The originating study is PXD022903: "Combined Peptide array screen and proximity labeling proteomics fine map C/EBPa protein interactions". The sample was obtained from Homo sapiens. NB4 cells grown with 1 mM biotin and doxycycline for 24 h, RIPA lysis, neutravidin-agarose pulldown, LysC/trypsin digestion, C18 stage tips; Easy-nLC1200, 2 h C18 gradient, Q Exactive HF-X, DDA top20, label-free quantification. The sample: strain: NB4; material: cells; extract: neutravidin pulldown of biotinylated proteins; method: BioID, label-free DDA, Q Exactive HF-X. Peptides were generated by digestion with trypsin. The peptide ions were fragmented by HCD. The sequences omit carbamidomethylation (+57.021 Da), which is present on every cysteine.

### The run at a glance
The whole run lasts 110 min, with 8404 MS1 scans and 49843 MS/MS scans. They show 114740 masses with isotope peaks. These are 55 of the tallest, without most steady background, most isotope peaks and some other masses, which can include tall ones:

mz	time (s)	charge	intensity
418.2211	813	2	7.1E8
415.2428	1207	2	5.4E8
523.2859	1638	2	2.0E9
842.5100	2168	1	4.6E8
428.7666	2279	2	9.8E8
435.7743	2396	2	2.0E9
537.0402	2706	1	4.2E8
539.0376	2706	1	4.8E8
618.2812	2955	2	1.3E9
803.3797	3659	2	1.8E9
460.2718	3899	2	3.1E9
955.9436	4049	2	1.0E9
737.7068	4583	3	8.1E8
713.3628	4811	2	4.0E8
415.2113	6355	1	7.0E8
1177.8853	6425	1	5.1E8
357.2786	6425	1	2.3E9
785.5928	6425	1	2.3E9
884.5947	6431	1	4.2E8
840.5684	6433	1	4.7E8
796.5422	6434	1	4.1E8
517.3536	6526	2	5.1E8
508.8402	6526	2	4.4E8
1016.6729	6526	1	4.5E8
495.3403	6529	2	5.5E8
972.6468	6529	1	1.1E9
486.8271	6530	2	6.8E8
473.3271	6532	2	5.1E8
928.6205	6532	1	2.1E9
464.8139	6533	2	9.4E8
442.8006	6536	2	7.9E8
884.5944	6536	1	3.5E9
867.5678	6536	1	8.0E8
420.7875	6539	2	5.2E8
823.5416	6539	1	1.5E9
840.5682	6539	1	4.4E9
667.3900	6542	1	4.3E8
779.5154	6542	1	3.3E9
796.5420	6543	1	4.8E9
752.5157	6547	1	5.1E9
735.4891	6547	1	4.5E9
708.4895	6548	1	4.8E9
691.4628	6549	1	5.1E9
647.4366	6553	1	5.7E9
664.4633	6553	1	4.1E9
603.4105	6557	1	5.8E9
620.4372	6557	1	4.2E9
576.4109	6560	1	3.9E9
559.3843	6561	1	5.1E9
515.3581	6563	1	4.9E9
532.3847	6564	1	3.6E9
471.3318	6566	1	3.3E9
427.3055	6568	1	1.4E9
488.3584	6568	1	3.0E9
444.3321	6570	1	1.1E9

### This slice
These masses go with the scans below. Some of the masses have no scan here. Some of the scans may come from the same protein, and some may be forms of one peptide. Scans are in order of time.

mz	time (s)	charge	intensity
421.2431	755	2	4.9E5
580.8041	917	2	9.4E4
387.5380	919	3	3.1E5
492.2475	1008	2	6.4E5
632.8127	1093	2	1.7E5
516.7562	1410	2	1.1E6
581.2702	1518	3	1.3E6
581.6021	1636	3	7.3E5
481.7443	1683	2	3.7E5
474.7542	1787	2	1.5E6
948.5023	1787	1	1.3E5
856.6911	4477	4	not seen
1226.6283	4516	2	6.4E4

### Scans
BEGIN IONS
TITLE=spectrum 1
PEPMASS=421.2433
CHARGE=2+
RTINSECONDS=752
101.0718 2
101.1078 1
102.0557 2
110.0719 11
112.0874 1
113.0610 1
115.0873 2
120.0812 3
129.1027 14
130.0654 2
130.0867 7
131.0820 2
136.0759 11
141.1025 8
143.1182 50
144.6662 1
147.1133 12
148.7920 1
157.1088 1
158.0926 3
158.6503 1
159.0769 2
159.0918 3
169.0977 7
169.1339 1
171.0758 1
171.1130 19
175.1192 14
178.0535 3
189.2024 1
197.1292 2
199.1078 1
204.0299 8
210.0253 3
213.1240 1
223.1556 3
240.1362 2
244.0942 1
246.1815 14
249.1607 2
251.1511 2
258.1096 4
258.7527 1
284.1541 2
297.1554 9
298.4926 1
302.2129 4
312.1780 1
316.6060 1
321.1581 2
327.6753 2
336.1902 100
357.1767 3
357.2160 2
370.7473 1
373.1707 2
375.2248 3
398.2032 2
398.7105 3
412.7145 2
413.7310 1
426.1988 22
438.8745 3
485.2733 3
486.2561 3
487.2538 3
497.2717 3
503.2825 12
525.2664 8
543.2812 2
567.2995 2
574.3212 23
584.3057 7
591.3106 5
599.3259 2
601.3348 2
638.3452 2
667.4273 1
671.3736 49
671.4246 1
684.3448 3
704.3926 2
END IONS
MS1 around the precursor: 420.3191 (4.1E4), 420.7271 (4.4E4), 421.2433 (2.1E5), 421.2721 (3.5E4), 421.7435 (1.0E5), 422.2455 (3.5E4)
Peptide matches:
- AVPAQEVK: almost certain
Source protein: Nuclear receptor coactivator 6 (NCOA6, Q14686)
Marked peaks: 336.1902 (y6++), 143.1182 (a2), 671.3736 (y6), 574.3212 (y5), 426.1988 (internal-PAQE), 171.1130 (b2), 246.1815 (y2), 129.1027 (y1-H2O), 147.1133 (y1), 503.2825 (y4), 297.1554 (internal-PAQ), 525.2664 (internal-PAQEV), 141.1025 (internal-PA-CO), 169.0977 (internal-PA), 130.0867 (y1-NH3), 258.1096 (internal-QE), 486.2561 (y4-NH3), 485.2733 (y4-H2O), 357.1767 (internal-QEV), 375.2248 (y3), 101.0718 (imm Q), 102.0557 (imm E), 327.6753 (y6-NH3++), 357.2160 (y3-H2O), 197.1292 (internal-VP), 169.1339 (internal-VP-CO), 101.1078 (imm K)

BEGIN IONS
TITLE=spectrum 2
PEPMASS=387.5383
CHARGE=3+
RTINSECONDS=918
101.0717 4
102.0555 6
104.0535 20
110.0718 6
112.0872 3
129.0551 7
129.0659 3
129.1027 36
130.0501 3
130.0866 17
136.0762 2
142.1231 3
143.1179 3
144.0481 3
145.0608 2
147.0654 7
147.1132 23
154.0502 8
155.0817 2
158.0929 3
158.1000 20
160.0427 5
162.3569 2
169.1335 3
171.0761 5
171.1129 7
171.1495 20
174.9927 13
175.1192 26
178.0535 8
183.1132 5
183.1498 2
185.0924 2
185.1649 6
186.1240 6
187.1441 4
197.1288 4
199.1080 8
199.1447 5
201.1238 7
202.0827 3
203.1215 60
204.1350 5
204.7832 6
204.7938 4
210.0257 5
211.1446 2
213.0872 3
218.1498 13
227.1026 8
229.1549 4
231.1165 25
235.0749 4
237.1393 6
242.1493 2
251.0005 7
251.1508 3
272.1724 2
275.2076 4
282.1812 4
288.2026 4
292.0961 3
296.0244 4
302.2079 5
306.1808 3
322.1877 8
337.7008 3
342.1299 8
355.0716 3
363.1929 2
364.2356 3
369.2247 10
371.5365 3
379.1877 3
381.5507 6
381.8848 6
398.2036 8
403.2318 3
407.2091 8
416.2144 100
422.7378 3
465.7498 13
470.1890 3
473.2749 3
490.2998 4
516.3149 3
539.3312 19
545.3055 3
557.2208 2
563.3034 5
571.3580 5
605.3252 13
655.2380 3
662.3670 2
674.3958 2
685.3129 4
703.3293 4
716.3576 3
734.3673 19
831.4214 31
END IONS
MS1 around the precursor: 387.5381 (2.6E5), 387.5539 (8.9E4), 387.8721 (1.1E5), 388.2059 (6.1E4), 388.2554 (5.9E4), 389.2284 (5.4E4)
Peptide matches:
- MVVPEDQSKK: almost certain
Source protein: Nuclear receptor coactivator 6 (NCOA6, Q14686)
Marked peaks: 416.2144 (y7++), 203.1215 (a2), 129.1027 (y1-H2O), 831.4214 (y7), 231.1165 (b2), 147.1132 (y1), 104.0535 (imm M), 171.1495 (internal-VV-CO), 734.3673 (y6), 130.0866 (y1-NH3), 465.7498 (y8++), 605.3252 (y5), 227.1026 (internal-PE), 199.1080 (internal-PE-CO), 407.2091 (y7-H2O++), 342.1299 (internal-PED), 102.0555 (imm E), 237.1393 (y4-NH3++), 199.1447 (internal-VV), 685.3129 (internal-PEDQSK), 197.1288 (internal-VP), 275.2076 (y2), 490.2998 (y4), 101.0717 (imm Q), 473.2749 (y4-NH3), 169.1335 (internal-VP-CO), 470.1890 (internal-PEDQ), 716.3576 (y6-H2O), 557.2208 (internal-PEDQS)

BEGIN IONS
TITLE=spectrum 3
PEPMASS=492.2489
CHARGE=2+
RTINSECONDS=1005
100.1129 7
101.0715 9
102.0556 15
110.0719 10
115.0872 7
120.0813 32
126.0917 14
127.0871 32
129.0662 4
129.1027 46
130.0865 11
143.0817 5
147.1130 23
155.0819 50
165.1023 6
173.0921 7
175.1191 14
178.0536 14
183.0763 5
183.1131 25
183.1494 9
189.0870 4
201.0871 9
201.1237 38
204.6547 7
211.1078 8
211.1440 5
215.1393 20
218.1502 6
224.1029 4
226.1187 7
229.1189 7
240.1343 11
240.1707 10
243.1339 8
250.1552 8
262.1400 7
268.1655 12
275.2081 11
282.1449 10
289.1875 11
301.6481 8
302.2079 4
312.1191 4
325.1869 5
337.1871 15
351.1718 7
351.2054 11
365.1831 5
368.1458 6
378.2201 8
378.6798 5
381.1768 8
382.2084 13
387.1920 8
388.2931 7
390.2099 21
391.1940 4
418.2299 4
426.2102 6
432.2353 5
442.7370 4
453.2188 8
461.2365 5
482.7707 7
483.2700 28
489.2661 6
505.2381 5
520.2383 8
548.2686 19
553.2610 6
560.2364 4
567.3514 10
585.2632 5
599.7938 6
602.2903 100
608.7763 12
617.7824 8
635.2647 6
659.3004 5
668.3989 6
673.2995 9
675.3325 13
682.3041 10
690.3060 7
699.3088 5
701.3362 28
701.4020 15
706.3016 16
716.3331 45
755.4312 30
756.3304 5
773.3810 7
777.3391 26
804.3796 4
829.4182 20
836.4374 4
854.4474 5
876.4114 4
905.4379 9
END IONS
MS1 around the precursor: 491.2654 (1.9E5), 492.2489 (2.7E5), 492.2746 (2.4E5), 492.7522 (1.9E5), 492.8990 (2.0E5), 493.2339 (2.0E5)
Peptide matches:
- GPLNPDSQR: almost certain
Source protein: Nuclear receptor coactivator 6 (NCOA6, Q14686)
Marked peaks: 602.2903 (y5), 155.0819 (b2), 716.3331 (y6), 127.0871 (a2), 390.2099 (y3), 829.4182 (y7), 175.1191 (y1), 382.2084 (b4), 268.1655 (b3), 240.1707 (a3), 101.0715 (imm Q), 301.6481 (y5++), 250.1552 (b3-H2O), 585.2632 (y5-NH3), 365.1831 (b4-NH3), 505.2381 (y4), 699.3088 (y6-NH3), 325.1869 (internal-PLN)
Likely also present: LEEAEKAADESER (3+, m/z 492.90): 243.1339 (b2), 391.1940 (y3), 520.2383 (y4), 635.2647 (y5), 706.3016 (y6), 777.3391 (y7), 905.4379 (y8)

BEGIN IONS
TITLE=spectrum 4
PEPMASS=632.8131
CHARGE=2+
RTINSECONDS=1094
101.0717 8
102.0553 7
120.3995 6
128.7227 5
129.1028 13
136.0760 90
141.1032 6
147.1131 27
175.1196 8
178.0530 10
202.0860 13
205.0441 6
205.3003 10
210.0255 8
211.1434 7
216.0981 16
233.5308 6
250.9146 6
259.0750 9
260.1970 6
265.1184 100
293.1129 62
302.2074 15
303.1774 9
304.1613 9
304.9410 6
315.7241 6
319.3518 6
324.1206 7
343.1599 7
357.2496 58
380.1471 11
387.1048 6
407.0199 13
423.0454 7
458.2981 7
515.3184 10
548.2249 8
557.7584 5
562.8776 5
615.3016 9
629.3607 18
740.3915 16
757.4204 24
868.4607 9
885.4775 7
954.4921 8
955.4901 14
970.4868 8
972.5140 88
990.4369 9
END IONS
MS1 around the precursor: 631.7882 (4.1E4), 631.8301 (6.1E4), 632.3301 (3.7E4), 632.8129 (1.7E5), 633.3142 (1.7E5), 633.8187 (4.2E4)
Peptide matches:
- YESQQNGTPLK: almost certain
Source protein: Protein PRRC2B (PRRC2B, Q5JSZ5)
Marked peaks: 265.1184 (a2), 136.0760 (imm Y), 972.5140 (y9), 293.1129 (b2), 357.2496 (y3), 147.1131 (y1), 757.4204 (y7), 629.3607 (y6), 740.3915 (y7-NH3), 216.0981 (internal-SQ), 955.4901 (y9-NH3), 129.1028 (y1-H2O), 380.1471 (b3), 515.3184 (y5), 868.4607 (y8-NH3), 101.0717 (imm Q), 954.4921 (y9-H2O), 885.4775 (y8), 211.1434 (internal-PL), 458.2981 (y4), 102.0553 (imm E), 260.1970 (y2)

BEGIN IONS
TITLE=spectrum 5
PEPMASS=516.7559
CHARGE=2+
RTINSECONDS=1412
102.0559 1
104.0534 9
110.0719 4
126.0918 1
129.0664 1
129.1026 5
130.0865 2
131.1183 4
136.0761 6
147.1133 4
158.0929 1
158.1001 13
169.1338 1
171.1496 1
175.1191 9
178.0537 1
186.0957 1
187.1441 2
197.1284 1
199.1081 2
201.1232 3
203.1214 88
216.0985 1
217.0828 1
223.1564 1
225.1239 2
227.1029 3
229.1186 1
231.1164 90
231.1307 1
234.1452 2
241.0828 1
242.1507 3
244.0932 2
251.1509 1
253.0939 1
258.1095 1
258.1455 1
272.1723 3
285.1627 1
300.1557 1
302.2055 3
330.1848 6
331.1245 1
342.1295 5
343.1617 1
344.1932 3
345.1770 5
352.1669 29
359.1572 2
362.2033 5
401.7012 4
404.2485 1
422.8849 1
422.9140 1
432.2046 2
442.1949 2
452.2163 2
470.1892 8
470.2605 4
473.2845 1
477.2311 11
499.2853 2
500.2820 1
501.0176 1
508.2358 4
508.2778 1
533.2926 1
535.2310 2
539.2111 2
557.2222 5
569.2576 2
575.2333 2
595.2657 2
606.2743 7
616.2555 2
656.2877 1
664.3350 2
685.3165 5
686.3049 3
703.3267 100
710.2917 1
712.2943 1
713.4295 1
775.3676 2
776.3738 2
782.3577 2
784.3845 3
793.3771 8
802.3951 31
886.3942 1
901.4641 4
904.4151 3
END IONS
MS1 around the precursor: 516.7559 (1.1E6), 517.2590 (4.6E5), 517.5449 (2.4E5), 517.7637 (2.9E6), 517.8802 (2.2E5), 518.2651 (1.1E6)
Against scan 2, the neutral mass is about 128.10 Da lighter. Recurring here: that scan's b2 and y1. Shifted by that mass, divided by the ion's charge: scan 2's y4 to 362.2033 (y3 here), y5 to 477.2311 (y4 here), y6 to 606.2743 (y5 here), y7 to 703.3267 (y6 here), y7++ to 352.1669 (y6++ here).
Peptide matches:
- MVVPEDQSK: almost certain
Source protein: Nuclear receptor coactivator 6 (NCOA6, Q14686)
Marked peaks: 703.3267 (y6), 231.1164 (b2), 203.1214 (a2), 802.3951 (y7), 352.1669 (y6++), 477.2311 (y4), 104.0534 (imm M), 470.1892 (internal-PEDQ), 606.2743 (y5), 330.1848 (b3), 557.2222 (internal-PEDQS), 685.3165 (y6-H2O), 129.1026 (y1-H2O), 362.2033 (y3), 342.1295 (internal-PED), 345.1770 (y3-NH3), 401.7012 (y7++), 901.4641 (y8), 147.1133 (y1), 344.1932 (y3-H2O), 227.1029 (internal-PE), 686.3049 (y6-NH3), 784.3845 (y7-H2O), 234.1452 (y2), 199.1081 (internal-PE-CO), 130.0865 (y1-NH3), 244.0932 (internal-DQ), 102.0559 (imm E), 331.1245 (internal-DQS), 169.1338 (internal-VP-CO), 343.1617 (y6-H2O++), 197.1284 (internal-VP), 216.0985 (internal-QS), 886.3942 (b8)
Likely also present: DHTVSGDEDYCPR (3+, m/z 517.54): 175.1191 (y1), 253.0939 (b2), 272.1723 (y2), 432.2046 (y3), 595.2657 (y4), 710.2917 (y5), 712.2943 (b7)

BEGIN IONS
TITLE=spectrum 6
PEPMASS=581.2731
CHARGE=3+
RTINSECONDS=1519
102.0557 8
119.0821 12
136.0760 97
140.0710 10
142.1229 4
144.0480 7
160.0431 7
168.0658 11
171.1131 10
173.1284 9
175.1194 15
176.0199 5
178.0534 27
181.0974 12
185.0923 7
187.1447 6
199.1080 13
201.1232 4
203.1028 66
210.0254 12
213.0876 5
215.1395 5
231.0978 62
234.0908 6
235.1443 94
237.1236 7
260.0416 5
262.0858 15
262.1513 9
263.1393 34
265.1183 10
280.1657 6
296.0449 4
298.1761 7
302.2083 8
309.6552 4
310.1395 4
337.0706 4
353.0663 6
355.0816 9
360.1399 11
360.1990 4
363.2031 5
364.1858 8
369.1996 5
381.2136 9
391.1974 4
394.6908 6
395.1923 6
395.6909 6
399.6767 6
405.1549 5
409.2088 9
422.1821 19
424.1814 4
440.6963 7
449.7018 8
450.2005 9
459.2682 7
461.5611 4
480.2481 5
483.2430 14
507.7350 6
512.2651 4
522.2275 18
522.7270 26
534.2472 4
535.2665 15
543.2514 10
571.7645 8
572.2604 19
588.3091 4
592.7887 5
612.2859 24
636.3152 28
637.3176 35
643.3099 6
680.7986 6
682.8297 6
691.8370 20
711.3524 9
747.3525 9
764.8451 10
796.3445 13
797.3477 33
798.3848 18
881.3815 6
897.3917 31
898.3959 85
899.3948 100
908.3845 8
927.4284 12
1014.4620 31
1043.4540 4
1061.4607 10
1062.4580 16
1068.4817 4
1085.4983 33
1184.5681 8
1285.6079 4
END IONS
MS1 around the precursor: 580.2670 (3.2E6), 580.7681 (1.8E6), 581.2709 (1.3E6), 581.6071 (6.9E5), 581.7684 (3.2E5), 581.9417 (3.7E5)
Peptide matches:
- TEEPTVASESVENGHR: almost certain
Source protein: Nuclear receptor coactivator 6 (NCOA6, Q14686)
Marked peaks: 203.1028 (a2), 231.0978 (b2), 1085.4983 (y10), 1014.4620 (y9), 612.2859 (y5), 691.8370 (y13++), 798.3848 (y7), 175.1194 (y1), 483.2430 (y4), 927.4284 (y8), 360.1399 (b3), 543.2514 (y10++), 711.3524 (y6), 747.3525 (y14-H2O++), 102.0557 (imm E), 1184.5681 (y11), 298.1761 (internal-PTV), 280.1657 (internal-PTV-H2O), 507.7350 (y9++), 682.8297 (y13-H2O++), 643.3099 (y12++), 592.7887 (y11++), 369.1996 (y3), 213.0876 (b2-H2O), 1285.6079 (y12), 534.2472 (y10-H2O++), 461.5611 (y13+++)
Likely also present: VYTCTICSR (2+, m/z 580.27): 262.1513 (y2), 263.1393 (b2), 364.1858 (b3), 422.1821 (y3), 535.2665 (y4), 636.3152 (y5), 796.3445 (y6), 897.3917 (y7)

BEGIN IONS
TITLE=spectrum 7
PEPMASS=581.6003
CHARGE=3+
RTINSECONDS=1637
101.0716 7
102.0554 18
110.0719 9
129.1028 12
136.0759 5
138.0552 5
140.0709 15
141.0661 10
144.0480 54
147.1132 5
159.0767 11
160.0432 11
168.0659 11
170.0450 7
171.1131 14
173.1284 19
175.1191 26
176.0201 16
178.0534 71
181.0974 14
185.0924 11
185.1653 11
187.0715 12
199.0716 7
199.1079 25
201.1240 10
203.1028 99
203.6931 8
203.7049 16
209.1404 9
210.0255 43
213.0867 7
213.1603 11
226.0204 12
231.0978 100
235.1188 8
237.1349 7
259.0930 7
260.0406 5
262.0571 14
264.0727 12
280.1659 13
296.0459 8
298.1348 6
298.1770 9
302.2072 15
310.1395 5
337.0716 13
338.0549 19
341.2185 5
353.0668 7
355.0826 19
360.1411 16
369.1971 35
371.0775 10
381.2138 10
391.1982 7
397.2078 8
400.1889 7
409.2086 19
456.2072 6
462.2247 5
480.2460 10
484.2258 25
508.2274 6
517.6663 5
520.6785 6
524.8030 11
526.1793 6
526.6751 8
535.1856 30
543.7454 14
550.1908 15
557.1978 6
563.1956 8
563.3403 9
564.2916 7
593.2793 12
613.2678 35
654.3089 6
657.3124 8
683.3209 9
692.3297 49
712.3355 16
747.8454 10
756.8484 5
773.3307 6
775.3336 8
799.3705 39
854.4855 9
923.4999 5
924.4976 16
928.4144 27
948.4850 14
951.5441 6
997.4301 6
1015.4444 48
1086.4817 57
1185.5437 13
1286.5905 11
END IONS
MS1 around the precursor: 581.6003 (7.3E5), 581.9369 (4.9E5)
Compared with scan 6, the neutral mass is about 0.98 Da heavier. Shared peaks include scan 6's b2, b3, y1 and y3. Shifted by that mass: scan 6's y4 to 484.2258, y5 to 613.2678, y6 to 712.3355, y7 to 799.3705, y8 to 928.4144.
Peptide matches:
- TEEPTVASESVEN[Deamidated]GHR: almost certain
Source protein: Nuclear receptor coactivator 6 (NCOA6, Q14686)
Marked peaks: 231.0978 (b2), 203.1028 (a2), 1086.4817 (y10), 692.3297 (y13++), 1015.4444 (y9), 799.3705 (y7), 369.1971 (y3), 613.2678 (y5), 928.4144 (y8), 175.1191 (y1), 484.2258 (y4), 199.1079 (internal-PT), 173.1284 (internal-TV-CO), 102.0554 (imm E), 360.1411 (b3), 712.3355 (y6), 171.1131 (internal-VA), 181.0974 (internal-PT-H2O), 543.7454 (y10++), 280.1659 (internal-PTV-H2O), 1185.5437 (y11), 593.2793 (y11++), 159.0767 (internal-AS), 1286.5905 (y12), 141.0661 (internal-AS-H2O), 201.1240 (internal-TV), 747.8454 (y14-H2O++), 298.1770 (internal-PTV), 683.3209 (y13-H2O++), 110.0719 (imm H), 657.3124 (b6), 213.0867 (b2-H2O), 259.0930 (internal-EE), 400.1889 (y7++), 508.2274 (y9++), 997.4301 (y9-H2O), 298.1348 (y5-H2O++), 756.8484 (y14++)

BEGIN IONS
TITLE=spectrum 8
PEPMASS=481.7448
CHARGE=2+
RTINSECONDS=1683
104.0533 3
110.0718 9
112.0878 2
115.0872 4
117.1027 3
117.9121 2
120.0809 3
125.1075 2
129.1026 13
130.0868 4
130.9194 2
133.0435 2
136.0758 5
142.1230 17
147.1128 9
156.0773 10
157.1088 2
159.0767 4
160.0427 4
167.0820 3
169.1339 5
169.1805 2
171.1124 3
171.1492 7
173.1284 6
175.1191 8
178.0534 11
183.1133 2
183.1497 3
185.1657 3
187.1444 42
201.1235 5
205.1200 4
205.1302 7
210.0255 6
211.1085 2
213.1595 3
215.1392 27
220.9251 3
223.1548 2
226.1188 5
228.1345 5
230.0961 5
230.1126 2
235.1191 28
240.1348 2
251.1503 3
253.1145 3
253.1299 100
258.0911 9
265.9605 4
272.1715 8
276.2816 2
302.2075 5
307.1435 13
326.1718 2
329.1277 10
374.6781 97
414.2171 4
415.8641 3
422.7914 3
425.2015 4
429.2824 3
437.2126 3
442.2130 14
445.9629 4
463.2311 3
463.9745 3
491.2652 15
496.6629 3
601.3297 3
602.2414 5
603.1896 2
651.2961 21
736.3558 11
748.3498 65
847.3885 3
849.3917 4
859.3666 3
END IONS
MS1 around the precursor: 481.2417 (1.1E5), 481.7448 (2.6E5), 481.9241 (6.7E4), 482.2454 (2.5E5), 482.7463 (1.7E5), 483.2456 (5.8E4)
Peptide matches:
- ITPCALCK: almost certain
Source protein: Zinc finger MYM-type protein 4 (ZMYM4, Q5VZL5)
Marked peaks: 374.6781 (y6++), 748.3498 (y6), 187.1444 (a2), 215.1392 (b2), 651.2961 (y5), 491.2652 (y4), 442.2130 (internal-PCAL), 129.1026 (y1-H2O), 307.1435 (y2), 329.1277 (internal-PCA), 147.1128 (y1), 258.0911 (internal-PC), 602.2414 (internal-PCALC), 230.0961 (internal-PC-CO), 849.3917 (y7), 425.2015 (y7++), 130.0868 (y1-NH3), 133.0435 (imm C(cam))

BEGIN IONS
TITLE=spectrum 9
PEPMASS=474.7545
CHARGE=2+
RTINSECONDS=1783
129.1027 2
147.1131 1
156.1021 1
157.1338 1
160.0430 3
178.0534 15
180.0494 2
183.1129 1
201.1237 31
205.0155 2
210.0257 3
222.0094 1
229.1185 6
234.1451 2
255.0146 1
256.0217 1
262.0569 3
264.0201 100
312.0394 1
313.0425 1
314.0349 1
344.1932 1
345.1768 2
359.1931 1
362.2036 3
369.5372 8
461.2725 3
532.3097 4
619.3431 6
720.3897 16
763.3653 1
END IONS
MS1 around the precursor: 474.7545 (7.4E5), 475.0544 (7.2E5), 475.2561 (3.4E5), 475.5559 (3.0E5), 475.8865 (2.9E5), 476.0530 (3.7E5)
Peptide matches:
- DITSAVQSK: almost certain
Source protein: Nuclear receptor coactivator 6 (NCOA6, Q14686)
Marked peaks: 201.1237 (a2), 720.3897 (y7), 229.1185 (b2), 619.3431 (y6), 532.3097 (y5), 362.2036 (y3), 461.2725 (y4), 345.1768 (y3-NH3), 129.1027 (y1-H2O), 234.1451 (y2), 344.1932 (y3-H2O), 147.1131 (y1), 359.1931 (internal-TSAV)

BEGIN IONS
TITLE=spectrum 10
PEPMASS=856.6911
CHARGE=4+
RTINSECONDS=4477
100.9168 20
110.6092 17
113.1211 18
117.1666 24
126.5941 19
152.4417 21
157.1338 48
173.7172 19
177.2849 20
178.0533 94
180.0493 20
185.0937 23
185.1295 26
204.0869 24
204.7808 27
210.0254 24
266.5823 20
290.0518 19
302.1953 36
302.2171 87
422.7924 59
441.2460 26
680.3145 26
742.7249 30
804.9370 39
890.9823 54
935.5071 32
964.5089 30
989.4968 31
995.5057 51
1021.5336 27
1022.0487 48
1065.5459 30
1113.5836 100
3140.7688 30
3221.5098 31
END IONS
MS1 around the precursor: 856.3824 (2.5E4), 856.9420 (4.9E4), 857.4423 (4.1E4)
Peptide matches:
- AIGQAPSNLTMNPSNFATPQTHKLDSVVVNSGK: about even
Source protein: Nuclear receptor coactivator 6 (NCOA6, Q14686), if the peptide is right
Marked peaks: 1113.5836 (y21++), 890.9823 (y17++), 157.1338 (a2), 804.9370 (y15++), 935.5071 (b10-H2O), 964.5089 (y18++), 742.7249 (y21+++), 1021.5336 (y19++), 441.2460 (b5), 185.1295 (b2)

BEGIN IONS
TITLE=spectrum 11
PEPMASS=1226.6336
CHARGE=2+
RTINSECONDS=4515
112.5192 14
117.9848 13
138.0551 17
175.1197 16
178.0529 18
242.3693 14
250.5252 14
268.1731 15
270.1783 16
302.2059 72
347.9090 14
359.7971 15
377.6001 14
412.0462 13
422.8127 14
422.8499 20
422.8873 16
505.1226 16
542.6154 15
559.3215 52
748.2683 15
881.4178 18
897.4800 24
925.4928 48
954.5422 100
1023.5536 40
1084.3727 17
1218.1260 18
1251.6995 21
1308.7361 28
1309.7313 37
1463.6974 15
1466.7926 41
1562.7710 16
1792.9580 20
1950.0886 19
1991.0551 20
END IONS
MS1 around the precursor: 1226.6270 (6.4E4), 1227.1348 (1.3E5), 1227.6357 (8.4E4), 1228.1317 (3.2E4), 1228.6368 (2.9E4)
Peptide matches:
- MTSSPVGPGTASAGPSLPGGALPTSVR: highly likely
Source protein: Nuclear receptor coactivator 6 (NCOA6, Q14686)
Marked peaks: 954.5422 (y10), 559.3215 (y5), 925.4928 (y21++), 1466.7926 (y16), 1023.5536 (y23++), 1309.7313 (y14 13C), 1308.7361 (y14), 1251.6995 (y13), 1792.9580 (y20), 1218.1260 (precursor-NH3++), 175.1197 (y1)

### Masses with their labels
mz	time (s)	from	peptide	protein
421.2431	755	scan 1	AVPAQEVK	NCOA6
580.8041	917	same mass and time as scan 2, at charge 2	MVVPEDQSKK	NCOA6
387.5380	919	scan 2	MVVPEDQSKK	NCOA6
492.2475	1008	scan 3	GPLNPDSQR	NCOA6
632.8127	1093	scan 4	YESQQNGTPLK	PRRC2B
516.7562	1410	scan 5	MVVPEDQSK	NCOA6
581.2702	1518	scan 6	TEEPTVASESVENGHR	NCOA6
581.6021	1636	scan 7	TEEPTVASESVEN[Deamidated]GHR	NCOA6
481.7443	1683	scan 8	ITPCALCK	ZMYM4
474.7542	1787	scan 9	DITSAVQSK	NCOA6
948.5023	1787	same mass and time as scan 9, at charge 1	DITSAVQSK	NCOA6
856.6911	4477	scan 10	AIGQAPSNLTMNPSNFATPQTHKLDSVVVNSGK (uncertain)	NCOA6, if the peptide is right
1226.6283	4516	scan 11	MTSSPVGPGTASAGPSLPGGALPTSVR	NCOA6

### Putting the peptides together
- Scans 1, 2, 3, 5, 6, 7, 9 and 11: 7 peptides of Nuclear receptor coactivator 6 (NCOA6, Q14686). These scans cover residues 1059-1067, 1443-1460, 1889-1915, 2020-2035 and 2050-2058 of its 2063 residues. Scan 10 may belong here too.